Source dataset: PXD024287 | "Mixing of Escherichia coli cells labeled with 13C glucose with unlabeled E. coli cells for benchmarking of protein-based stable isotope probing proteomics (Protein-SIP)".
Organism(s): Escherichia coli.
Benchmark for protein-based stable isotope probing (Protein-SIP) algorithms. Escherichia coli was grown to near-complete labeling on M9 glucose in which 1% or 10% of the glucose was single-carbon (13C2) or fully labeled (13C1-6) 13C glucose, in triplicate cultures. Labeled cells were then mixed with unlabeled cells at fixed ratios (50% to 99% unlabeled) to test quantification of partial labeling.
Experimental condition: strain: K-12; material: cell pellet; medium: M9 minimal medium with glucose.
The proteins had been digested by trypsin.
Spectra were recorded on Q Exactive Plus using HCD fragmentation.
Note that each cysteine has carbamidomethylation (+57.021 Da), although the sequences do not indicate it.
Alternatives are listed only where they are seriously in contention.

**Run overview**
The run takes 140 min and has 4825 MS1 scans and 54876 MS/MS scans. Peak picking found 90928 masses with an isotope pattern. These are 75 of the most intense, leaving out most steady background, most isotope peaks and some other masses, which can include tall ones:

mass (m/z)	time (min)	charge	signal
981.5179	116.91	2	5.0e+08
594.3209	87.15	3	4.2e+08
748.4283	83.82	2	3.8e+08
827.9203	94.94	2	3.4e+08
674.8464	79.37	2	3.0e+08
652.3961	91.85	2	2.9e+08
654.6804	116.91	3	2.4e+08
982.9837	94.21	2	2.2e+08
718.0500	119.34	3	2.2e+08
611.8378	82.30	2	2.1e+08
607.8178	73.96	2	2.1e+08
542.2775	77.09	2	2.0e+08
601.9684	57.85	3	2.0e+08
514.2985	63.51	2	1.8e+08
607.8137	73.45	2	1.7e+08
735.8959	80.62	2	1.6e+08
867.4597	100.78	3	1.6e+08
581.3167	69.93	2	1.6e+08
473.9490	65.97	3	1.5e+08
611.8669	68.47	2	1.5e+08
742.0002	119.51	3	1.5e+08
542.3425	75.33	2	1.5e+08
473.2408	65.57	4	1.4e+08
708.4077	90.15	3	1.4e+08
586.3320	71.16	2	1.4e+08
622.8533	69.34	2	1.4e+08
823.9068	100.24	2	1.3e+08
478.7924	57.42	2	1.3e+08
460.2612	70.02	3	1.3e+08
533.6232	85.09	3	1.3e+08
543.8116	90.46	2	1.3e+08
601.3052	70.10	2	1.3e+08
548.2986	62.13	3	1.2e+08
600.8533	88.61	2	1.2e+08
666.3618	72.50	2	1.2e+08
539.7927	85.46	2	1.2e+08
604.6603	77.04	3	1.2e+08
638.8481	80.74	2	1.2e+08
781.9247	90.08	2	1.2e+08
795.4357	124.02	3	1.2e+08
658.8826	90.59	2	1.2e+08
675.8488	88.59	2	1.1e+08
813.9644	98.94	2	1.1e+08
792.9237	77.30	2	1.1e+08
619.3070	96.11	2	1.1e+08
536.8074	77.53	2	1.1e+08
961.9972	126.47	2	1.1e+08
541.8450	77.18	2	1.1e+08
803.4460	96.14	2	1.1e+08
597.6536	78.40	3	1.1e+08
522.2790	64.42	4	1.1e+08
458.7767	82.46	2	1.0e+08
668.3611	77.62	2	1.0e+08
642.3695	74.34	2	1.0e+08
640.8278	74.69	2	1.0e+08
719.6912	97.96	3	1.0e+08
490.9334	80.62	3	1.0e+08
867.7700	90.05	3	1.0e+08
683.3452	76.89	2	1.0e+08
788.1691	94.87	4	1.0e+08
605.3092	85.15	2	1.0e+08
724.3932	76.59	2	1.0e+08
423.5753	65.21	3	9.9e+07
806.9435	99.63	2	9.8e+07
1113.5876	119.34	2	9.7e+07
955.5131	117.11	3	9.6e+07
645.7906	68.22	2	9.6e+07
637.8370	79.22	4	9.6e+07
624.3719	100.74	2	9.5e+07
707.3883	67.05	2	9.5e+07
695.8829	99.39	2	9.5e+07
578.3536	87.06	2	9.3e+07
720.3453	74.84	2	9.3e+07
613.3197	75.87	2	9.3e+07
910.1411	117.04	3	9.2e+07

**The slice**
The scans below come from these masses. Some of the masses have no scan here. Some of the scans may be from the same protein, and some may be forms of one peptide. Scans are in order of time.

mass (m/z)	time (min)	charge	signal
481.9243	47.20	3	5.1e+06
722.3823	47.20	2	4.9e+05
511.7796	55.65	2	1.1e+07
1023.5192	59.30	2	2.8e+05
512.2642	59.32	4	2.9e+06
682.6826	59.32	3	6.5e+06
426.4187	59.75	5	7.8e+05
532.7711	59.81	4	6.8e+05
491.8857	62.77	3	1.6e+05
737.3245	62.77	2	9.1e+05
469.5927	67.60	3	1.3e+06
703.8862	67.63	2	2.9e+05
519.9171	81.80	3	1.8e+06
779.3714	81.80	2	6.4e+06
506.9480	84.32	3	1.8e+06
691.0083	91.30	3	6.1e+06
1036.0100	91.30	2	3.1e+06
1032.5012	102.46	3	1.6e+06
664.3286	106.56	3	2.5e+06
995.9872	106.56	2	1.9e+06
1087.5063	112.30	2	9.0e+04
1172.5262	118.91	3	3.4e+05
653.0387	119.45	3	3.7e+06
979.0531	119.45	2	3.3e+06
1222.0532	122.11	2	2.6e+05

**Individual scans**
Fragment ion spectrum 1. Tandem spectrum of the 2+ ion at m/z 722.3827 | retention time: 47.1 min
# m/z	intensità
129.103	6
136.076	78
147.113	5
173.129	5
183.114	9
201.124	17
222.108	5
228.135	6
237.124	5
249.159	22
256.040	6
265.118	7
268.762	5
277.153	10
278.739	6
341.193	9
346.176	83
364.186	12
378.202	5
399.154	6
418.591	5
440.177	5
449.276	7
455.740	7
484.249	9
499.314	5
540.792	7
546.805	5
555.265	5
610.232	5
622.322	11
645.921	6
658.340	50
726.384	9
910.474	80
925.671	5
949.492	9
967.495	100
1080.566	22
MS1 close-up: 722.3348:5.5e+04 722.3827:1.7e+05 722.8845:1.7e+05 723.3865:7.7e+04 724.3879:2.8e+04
Fragment matches: 147.113 y1 +K; 341.193 y3 +GH; 726.384 y7; 910.474 y9 +PS; 455.740 y9++; 967.495 y10 +G; 484.249 y10++; 1080.566 y11 +L; 540.792 y11++; 622.322 y12++ +Y; 201.124 b2 +VT; 364.186 b3 +Y; 129.103 y1-H2O; 949.492 y10-H2O; 183.114 b2-H2O; 346.176 b3-H2O; 173.129 a2; 237.124 int. TY-CO; 249.159 int. YL-CO; 265.118 int. TY; 277.153 int. YL; 378.202 int. TYL; 136.076 Y immonium
Best candidate: VTYLGPSGSQIGHK - very strong, 99%
From: Ornithine carbamoyltransferase subunit I (argI, P04391) (or a close relative)

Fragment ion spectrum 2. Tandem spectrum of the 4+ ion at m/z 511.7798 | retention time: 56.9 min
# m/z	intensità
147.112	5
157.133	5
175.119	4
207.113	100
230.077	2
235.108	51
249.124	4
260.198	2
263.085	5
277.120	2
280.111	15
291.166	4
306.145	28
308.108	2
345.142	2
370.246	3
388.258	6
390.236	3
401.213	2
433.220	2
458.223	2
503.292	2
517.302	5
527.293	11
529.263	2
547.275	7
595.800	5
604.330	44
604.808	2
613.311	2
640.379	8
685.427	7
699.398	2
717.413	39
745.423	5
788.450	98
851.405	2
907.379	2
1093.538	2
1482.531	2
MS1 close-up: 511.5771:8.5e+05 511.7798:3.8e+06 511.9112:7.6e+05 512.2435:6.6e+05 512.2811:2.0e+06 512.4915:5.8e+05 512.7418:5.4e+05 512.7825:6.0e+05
Fragment matches: -
Best candidate: none found
Some peaks fit a peptide that may have been co-isolated: AYALSEQLK (2+), giving 147.112 y1; 235.108 b2; 260.198 y2; 306.145 b3; 388.258 y3; 517.302 y4; 604.330 y5; 717.413 y6; 788.450 y7

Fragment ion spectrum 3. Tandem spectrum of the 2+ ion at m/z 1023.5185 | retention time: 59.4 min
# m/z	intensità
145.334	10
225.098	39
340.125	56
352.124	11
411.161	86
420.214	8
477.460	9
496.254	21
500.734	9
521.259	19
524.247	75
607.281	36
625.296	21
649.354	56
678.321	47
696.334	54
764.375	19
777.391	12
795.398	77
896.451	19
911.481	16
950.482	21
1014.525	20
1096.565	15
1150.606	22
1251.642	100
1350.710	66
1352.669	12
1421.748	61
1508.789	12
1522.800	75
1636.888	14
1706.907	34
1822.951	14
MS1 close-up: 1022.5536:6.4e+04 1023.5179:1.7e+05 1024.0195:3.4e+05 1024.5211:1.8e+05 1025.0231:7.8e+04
Fragment matches: 420.214 y4; 521.259 y5 +T; 649.354 y6 +K; 764.375 y7 +D; 950.482 y9 +SV; 1150.606 y11 +SL; 1251.642 y12 +T; 1350.710 y13 +V; 1421.748 y14 +A; 1522.800 y15 +T; 1706.907 y17 +AL; 911.481 y18++ +D; 225.098 b2 +SH; 340.125 b3 +D; 411.161 b4 +A; 524.247 b5 +L; 625.296 b6 +T; 696.334 b7 +A; 795.398 b8 +V; 896.451 b9 +T; 1096.565 b11 +SL; 607.281 b6-H2O; 678.321 b7-H2O; 777.391 b8-H2O; 496.254 a5; 1014.525 precursor-H2O++
Best candidate: SHDALTAVTSLSVDKTSGEK - very strong, 99%
From: Large ribosomal subunit protein bL32 (rpmF, P0A7N5)

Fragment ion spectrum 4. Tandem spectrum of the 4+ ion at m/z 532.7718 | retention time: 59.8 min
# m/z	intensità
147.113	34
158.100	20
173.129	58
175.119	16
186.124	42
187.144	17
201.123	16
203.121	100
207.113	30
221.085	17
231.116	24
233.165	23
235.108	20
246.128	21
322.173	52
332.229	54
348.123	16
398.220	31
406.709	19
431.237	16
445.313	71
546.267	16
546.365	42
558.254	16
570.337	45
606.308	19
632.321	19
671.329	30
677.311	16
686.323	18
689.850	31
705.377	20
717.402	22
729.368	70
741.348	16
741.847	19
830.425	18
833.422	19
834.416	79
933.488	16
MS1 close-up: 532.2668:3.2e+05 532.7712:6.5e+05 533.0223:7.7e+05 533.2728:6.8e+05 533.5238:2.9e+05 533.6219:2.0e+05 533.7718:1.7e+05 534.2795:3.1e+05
Fragment matches: 147.113 y1 +K; 332.229 y3 +GK; 445.313 y4 +L; 546.365 y5 +T; 729.368 y13++; 398.220 b3 +FLH; 558.254 b4 +C; 671.329 b5 +L; 677.311 b11++; 741.348 b12++ +Q; 233.165 a2; 741.847 b12++ isotope
Best candidate: FLHCLPAFHDDQTTLGKK - very strong, 99%
From: Ornithine carbamoyltransferase subunit I (argI, P04391)

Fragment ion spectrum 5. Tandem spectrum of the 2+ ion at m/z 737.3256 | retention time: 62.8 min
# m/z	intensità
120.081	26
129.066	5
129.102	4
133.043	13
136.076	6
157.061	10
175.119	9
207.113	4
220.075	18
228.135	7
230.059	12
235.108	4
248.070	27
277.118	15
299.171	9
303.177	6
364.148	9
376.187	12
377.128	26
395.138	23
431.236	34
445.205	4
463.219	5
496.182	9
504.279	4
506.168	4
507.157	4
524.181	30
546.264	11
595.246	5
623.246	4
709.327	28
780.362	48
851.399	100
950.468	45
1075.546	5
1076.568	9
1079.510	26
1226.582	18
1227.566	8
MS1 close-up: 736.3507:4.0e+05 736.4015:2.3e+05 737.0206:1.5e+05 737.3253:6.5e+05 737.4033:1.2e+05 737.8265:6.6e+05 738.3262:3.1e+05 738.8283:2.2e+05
Fragment matches: 175.119 y1 +R; 303.177 y3 +GA; 431.236 y4 +Q; 546.264 y5 +D; 709.327 y6 +Y; 780.362 y7 +A; 851.399 y8 +A; 950.468 y9 +V; 1079.510 y10 +E; 1226.582 y11 +F; 248.070 b2 +CS; 395.138 b3 +F; 524.181 b4 +E; 623.246 b5 +V; 230.059 b2-H2O; 377.128 b3-H2O; 506.168 b4-H2O; 133.043 a1; 220.075 a2; 496.182 a4; 129.066 int. GA; 207.113 int. SF-CO; 235.108 int. SF; 277.118 int. FE; 364.148 int. SFE; 376.187 int. FEV; 463.219 int. SFEV; 120.081 F immonium; 136.076 Y immonium
Best candidate: CSFEVAAYDQGAR - very strong, 99%
From: Ornithine carbamoyltransferase subunit I (argI, P04391)

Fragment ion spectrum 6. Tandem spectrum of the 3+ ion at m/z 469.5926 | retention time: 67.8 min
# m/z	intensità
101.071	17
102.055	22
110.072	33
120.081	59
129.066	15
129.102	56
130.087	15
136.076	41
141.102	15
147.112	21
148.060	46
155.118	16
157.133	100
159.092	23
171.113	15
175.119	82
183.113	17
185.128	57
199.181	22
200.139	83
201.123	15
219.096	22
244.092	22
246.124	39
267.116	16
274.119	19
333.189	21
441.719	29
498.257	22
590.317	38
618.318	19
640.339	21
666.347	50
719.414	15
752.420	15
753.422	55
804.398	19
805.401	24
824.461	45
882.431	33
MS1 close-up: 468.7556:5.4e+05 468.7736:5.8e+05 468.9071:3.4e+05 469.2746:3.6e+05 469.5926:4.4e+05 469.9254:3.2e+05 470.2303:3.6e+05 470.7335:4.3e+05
Fragment matches: 175.119 y1 +R; 882.431 y7; 441.719 y7++; 498.257 y8++ +I; 590.317 y10++ +AL; 200.139 a2; 102.055 E immonium; 120.081 F immonium
Best candidate: NIALIFEKDSTR - strong, 90%
From: Ornithine carbamoyltransferase subunit I (argI, P04391) (or a close relative)

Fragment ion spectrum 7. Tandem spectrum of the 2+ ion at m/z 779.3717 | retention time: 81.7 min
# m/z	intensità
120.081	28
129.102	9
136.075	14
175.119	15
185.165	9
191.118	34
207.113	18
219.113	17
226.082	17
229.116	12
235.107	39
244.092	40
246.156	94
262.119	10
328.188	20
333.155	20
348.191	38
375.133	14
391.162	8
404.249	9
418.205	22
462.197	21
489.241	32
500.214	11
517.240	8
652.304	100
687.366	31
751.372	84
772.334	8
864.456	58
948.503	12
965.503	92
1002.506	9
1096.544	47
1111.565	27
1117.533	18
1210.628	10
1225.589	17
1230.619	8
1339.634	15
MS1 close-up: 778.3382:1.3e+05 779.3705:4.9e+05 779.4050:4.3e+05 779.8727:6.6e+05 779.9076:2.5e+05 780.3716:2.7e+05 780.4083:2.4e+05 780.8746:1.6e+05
Fragment matches: 175.119 y1 +R; 246.156 y2 +A; 418.205 y4 +GD; 489.241 y5 +A; 652.304 y6 +Y; 751.372 y7 +V; 864.456 y8 +L; 965.503 y9 +T; 1096.544 y10 +M; 1225.589 y11 +E; 1339.634 y12 +N; 219.113 b2 +AF; 333.155 b3 +N; 462.197 b4 +E; 191.118 a2; 207.113 int. YA-CO; 226.082 int. NE-H2O; 235.107 int. YA; 244.092 int. NE; 262.119 int. FN; 375.133 int. NEM; 391.162 int. FNE; 120.081 F immonium; 136.075 Y immonium
Best candidate: AFNEMTLVYAGDAR - very strong, 99%
From: Ornithine carbamoyltransferase subunit I (argI, P04391) (or a close relative)

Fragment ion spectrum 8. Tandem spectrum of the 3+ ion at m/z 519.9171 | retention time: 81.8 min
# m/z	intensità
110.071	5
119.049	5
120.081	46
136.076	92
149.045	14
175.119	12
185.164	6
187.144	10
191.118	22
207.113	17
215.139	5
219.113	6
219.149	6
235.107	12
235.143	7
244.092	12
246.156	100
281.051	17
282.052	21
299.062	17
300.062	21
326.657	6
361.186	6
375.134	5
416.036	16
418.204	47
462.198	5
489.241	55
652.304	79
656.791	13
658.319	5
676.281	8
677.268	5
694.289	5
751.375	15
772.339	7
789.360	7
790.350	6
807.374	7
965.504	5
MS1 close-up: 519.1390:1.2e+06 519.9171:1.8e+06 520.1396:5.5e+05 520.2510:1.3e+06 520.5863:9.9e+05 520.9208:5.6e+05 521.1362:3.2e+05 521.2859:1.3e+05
Same neutral mass as scan 7, at another charge and at about the same time. The peaks in common include that scan's b4, y1, y2, y4, y5, y6, y7 and y9.
Fragment matches: 175.119 y1 +R; 246.156 y2 +A; 361.186 y3 +D; 418.204 y4 +G; 489.241 y5 +A; 652.304 y6 +Y; 326.657 y6++; 751.375 y7 +V; 965.504 y9 +TL; 219.113 b2 +AF; 462.198 b4 +NE; 694.289 b6 +MT; 807.374 b7 +L; 676.281 b6-H2O; 789.360 b7-H2O; 790.350 b7-NH3; 191.118 a2; 187.144 int. TL-CO; 207.113 int. YA-CO; 215.139 int. TL; 235.107 int. YA; 244.092 int. NE; 375.134 int. NEM; 120.081 F immonium; 136.076 Y immonium
Best candidate: AFNEMTLVYAGDAR - very strong, 99%
From: Ornithine carbamoyltransferase subunit I (argI, P04391) (or a close relative)

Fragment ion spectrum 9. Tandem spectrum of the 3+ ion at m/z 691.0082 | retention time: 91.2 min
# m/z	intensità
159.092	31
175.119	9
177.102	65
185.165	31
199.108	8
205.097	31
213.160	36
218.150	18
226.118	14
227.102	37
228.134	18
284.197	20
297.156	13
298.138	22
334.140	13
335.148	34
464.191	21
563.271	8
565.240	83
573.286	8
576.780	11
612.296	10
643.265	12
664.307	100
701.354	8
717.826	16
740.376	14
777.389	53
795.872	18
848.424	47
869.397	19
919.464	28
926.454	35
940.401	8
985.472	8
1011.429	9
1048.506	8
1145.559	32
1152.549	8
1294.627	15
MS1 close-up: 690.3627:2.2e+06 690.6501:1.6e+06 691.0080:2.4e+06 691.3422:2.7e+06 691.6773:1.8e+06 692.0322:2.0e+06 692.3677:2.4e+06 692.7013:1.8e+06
Fragment matches: 175.119 y1 +R; 335.148 y2 +C; 464.191 y3 +E; 565.240 y4 +T; 664.307 y5 +V; 777.389 y6 +L; 848.424 y7 +A; 919.464 y8 +A; 1048.506 y9 +E; 1145.559 y10 +P; 573.286 y10++; 213.160 b2 +LV; 284.197 b3 +A; 740.376 b7; 926.454 b8 +W; 1152.549 b10 +PE; 1294.627 b12 +AA; 185.165 a2; 199.108 int. PE-CO; 226.118 int. PQ; 227.102 int. PE; 297.156 int. APQ; 298.138 int. PEA; 643.265 int. PQACW; 159.092 W immonium
Best candidate: LVAPQACWPEAALVTECR - very strong, 99%
From: Ornithine carbamoyltransferase subunit I (argI, P04391)

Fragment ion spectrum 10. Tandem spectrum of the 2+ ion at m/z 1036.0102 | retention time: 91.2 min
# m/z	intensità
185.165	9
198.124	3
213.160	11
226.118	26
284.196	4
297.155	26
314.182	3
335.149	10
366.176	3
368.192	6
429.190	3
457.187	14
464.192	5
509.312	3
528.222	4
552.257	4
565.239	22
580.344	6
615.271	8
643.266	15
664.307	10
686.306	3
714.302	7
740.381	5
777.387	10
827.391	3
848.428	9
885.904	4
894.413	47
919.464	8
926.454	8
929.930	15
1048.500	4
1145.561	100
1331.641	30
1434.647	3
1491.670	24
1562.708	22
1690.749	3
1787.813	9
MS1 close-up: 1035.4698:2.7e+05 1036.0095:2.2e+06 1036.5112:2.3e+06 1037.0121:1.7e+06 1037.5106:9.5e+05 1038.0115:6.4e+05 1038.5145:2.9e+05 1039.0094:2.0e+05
The same neutral mass as scan 9, in a different charge state and at about the same time. Shared peaks include scan 9's y3, y4, y5, y6, y7, y8, y9 and y10.
Fragment matches: 335.149 y2 +CR; 464.192 y3 +E; 565.239 y4 +T; 664.307 y5 +V; 777.387 y6 +L; 848.428 y7 +A; 919.464 y8 +A; 1048.500 y9 +E; 1145.561 y10 +P; 1331.641 y11 +W; 1491.670 y12 +C; 1562.708 y13 +A; 1787.813 y15 +PQ; 894.413 y15++; 929.930 y16++ +A; 213.160 b2 +LV; 284.196 b3 +A; 509.312 b5 +PQ; 580.344 b6 +A; 740.381 b7 +C; 926.454 b8 +W; 885.904 y15-NH3++; 185.165 a2; 198.124 int. PQ-CO; 226.118 int. PQ; 297.155 int. APQ; 368.192 int. APQA; 457.187 int. PQAC; 643.266 int. PQACW
Best candidate: LVAPQACWPEAALVTECR - very strong, 99%
From: Ornithine carbamoyltransferase subunit I (argI, P04391)

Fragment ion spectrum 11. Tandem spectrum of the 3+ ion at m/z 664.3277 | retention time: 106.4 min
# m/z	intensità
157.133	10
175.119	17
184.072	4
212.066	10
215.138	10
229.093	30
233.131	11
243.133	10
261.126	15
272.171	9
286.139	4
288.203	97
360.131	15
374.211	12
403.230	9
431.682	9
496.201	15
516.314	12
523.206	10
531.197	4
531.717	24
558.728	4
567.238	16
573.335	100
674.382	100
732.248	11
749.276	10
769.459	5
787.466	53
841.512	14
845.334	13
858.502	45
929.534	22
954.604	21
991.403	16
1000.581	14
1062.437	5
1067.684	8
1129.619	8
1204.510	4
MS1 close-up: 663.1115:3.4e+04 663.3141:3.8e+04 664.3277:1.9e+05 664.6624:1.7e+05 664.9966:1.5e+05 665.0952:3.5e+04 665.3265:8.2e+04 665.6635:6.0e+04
Fragment matches: 175.119 y1 +R; 288.203 y2 +L; 403.230 y3 +D; 516.314 y4 +L; 573.335 y5 +G; 674.382 y6 +T; 787.466 y7 +L; 858.502 y8 +A; 929.534 y9 +A; 1000.581 y10 +A; 1129.619 y11 +E; 229.093 b2 +NN; 360.131 b3 +M; 531.197 b5 +GN; 749.276 b7 +SM; 991.403 b9 +LE; 1062.437 b10 +A; 1204.510 b12 +AA; 769.459 y7-H2O; 212.066 b2-NH3; 732.248 b7-NH3; 845.334 b8-NH3; 215.138 int. LT; 243.133 int. LE; 286.139 int. GLD
Best candidate: NNMGNSMLEAAALTGLDLR - very strong, 99%
From: Ornithine carbamoyltransferase subunit I (argI, P04391) (or a close relative)

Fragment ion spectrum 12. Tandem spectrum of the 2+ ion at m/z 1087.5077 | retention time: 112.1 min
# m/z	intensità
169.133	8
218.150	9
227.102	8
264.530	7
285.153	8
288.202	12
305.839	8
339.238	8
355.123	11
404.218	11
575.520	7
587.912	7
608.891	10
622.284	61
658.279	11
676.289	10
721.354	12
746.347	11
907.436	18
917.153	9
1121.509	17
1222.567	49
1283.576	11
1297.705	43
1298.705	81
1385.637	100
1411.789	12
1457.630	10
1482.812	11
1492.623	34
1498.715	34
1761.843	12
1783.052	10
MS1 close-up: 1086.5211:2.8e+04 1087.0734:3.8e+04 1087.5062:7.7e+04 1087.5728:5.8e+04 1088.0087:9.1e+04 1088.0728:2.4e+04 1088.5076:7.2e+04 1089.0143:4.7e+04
Fragment matches: 218.150 y2 +AK; 404.218 y4 +GE; 622.284 y6 +SM; 721.354 y7 +V; 907.436 y8 +W; 1121.509 y10 +DV; 1222.567 y11 +T; 1385.637 y12 +Y; 1498.715 y13 +I; 676.289 b7; 658.279 b7-H2O
Best candidate: GVEGADFIYTDVWVSMGEAK - strong, 90%
From: Ornithine carbamoyltransferase subunit I (argI, P04391)

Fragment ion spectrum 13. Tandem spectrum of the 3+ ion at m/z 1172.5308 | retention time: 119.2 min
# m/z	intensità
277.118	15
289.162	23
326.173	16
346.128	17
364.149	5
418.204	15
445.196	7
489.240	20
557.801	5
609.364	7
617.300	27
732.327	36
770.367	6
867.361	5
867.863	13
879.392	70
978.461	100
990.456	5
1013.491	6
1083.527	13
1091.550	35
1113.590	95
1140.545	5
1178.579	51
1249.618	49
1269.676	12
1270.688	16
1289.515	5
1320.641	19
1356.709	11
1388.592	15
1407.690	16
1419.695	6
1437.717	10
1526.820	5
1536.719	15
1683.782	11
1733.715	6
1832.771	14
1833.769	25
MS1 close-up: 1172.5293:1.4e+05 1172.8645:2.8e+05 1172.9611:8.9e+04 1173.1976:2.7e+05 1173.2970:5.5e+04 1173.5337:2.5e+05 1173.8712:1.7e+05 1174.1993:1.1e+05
Fragment matches: 289.162 y2 +NR; 418.204 y3 +E; 489.240 y4 +A; 617.300 y5 +Q; 732.327 y6 +D; 879.392 y7 +F; 978.461 y8 +V; 1091.550 y9 +I; 1178.579 y10 +S; 1249.618 y11 +A; 1320.641 y12 +A; 1407.690 y13 +S; 1536.719 y14 +E; 1683.782 y15 +F; 1289.515 b12; 1388.592 b13 +V; 1733.715 b16 +TDE; 867.361 b16++; 1832.771 b17 +V; 277.118 int. EF; 364.149 int. FES; 445.196 int. EVTD; 1833.769 b17 isotope
Best candidate: MAEEFGLHGGMEVTDEVFESAASIVFDQAENR - very strong, 99%
From: Ornithine carbamoyltransferase subunit I (argI, P04391)

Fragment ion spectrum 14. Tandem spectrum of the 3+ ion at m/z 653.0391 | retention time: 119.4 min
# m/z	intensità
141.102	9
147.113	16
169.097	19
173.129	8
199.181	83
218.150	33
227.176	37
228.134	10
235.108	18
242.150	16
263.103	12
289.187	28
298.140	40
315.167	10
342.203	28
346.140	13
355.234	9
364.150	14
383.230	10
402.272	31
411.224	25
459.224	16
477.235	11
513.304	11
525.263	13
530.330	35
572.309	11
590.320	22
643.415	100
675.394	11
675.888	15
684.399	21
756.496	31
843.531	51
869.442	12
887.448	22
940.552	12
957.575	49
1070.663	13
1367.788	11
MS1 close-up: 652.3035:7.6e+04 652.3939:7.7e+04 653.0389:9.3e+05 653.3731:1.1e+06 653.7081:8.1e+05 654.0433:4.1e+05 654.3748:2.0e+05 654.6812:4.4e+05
Fragment matches: 147.113 y1 +K; 218.150 y2 +A; 289.187 y3 +A; 402.272 y4 +L; 530.330 y5 +Q; 643.415 y6 +L; 756.496 y7 +L; 843.531 y8 +S; 957.575 y9 +N; 1070.663 y10 +L; 1367.788 y13 +PAE; 684.399 y13++; 227.176 b2 +LL; 342.203 b3 +D; 590.320 b5 +FT; 887.448 b8 +PAE; 513.304 y5-NH3; 940.552 y9-NH3; 675.394 y13-H2O++; 675.888 y13-NH3++; 572.309 b5-H2O; 869.442 b8-H2O; 199.181 a2; 141.102 int. PA-CO; 169.097 int. PA; 228.134 int. LN; 235.108 int. DF-CO; 242.150 int. LQ; 263.103 int. DF; 298.140 int. PAE; 315.167 int. LNS; 346.140 int. DFT-H2O; 355.234 int. LLQ; 364.150 int. DFT; 411.224 int. PAEL; 477.235 int. LDFT; 525.263 int. PAELN
Best candidate: LLDFTPAELNSLLQLAAK - very strong, 99%
From: Ornithine carbamoyltransferase subunit I (argI, P04391)

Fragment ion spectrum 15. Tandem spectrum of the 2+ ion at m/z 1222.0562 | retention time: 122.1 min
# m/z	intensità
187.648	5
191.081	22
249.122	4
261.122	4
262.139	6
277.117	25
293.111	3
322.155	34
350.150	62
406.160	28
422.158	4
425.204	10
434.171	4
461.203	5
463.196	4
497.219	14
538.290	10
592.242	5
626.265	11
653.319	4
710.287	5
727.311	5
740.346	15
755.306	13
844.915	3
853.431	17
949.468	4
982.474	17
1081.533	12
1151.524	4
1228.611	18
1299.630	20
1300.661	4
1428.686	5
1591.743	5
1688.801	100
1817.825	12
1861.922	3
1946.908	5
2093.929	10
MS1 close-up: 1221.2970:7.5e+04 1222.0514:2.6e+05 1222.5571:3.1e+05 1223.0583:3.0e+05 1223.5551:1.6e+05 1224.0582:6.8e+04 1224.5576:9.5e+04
Fragment matches: 262.139 y2 +DK; 425.204 y3 +Y; 538.290 y4 +L; 653.319 y5 +D; 740.346 y6 +S; 853.431 y7 +L; 982.474 y8 +E; 1081.533 y9 +V; 1228.611 y10 +F; 1299.630 y11 +A; 1428.686 y12 +E; 1591.743 y13 +Y; 1688.801 y14 +P; 844.915 y14++; 1817.825 y15 +E; 1946.908 y16 +E; 2093.929 y17 +F; 350.150 b2 +YW; 497.219 b3 +F; 626.265 b4 +E; 755.306 b5 +E; 322.155 a2; 727.311 a5; 249.122 int. FE-CO; 261.122 int. PY; 277.117 int. FE; 293.111 int. YE; 406.160 int. FEE; 461.203 int. PYEA; 463.196 int. WFE; 592.242 int. WFEE
Best candidate: YWFEEPYEAFVELSDLYDK - very strong, 99%
From: Spermidine N(1)-acetyltransferase (speG, P0A952)

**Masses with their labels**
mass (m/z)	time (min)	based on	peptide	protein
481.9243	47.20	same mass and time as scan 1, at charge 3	VTYLGPSGSQIGHK	argI (or a close relative)
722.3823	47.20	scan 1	VTYLGPSGSQIGHK	argI (or a close relative)
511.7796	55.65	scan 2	unassigned	-
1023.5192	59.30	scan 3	SHDALTAVTSLSVDKTSGEK	rpmF
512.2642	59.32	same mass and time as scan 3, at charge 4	SHDALTAVTSLSVDKTSGEK	rpmF
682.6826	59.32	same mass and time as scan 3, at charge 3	SHDALTAVTSLSVDKTSGEK	rpmF
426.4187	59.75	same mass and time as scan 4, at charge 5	FLHCLPAFHDDQTTLGKK	argI
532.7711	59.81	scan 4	FLHCLPAFHDDQTTLGKK	argI
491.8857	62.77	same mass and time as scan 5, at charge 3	CSFEVAAYDQGAR	argI
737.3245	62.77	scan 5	CSFEVAAYDQGAR	argI
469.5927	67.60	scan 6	NIALIFEKDSTR	argI (or a close relative)
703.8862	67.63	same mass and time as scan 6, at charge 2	NIALIFEKDSTR	argI (or a close relative)
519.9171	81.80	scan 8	AFNEMTLVYAGDAR	argI (or a close relative)
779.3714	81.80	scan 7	AFNEMTLVYAGDAR	argI (or a close relative)
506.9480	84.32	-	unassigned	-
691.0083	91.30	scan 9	LVAPQACWPEAALVTECR	argI
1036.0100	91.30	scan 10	LVAPQACWPEAALVTECR	argI
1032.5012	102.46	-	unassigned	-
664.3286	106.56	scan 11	NNMGNSMLEAAALTGLDLR	argI (or a close relative)
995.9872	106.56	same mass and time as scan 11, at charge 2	NNMGNSMLEAAALTGLDLR	argI (or a close relative)
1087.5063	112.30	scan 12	GVEGADFIYTDVWVSMGEAK	argI
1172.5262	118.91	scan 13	MAEEFGLHGGMEVTDEVFESAASIVFDQAENR	argI
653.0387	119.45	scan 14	LLDFTPAELNSLLQLAAK	argI
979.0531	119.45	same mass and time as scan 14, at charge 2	LLDFTPAELNSLLQLAAK	argI
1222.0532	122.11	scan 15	YWFEEPYEAFVELSDLYDK	speG

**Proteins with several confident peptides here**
- Scans 1, 4, 5, 6, 7, 8, 9, 10, 11, 12, 13 and 14: 10 peptides of Ornithine carbamoyltransferase subunit I (argI, P04391). These scans cover residues 12-29, 47-58, 61-87, 153-203, 222-241 and 271-320 of its 334 residues. 4 of the peptides could also come from a close relative.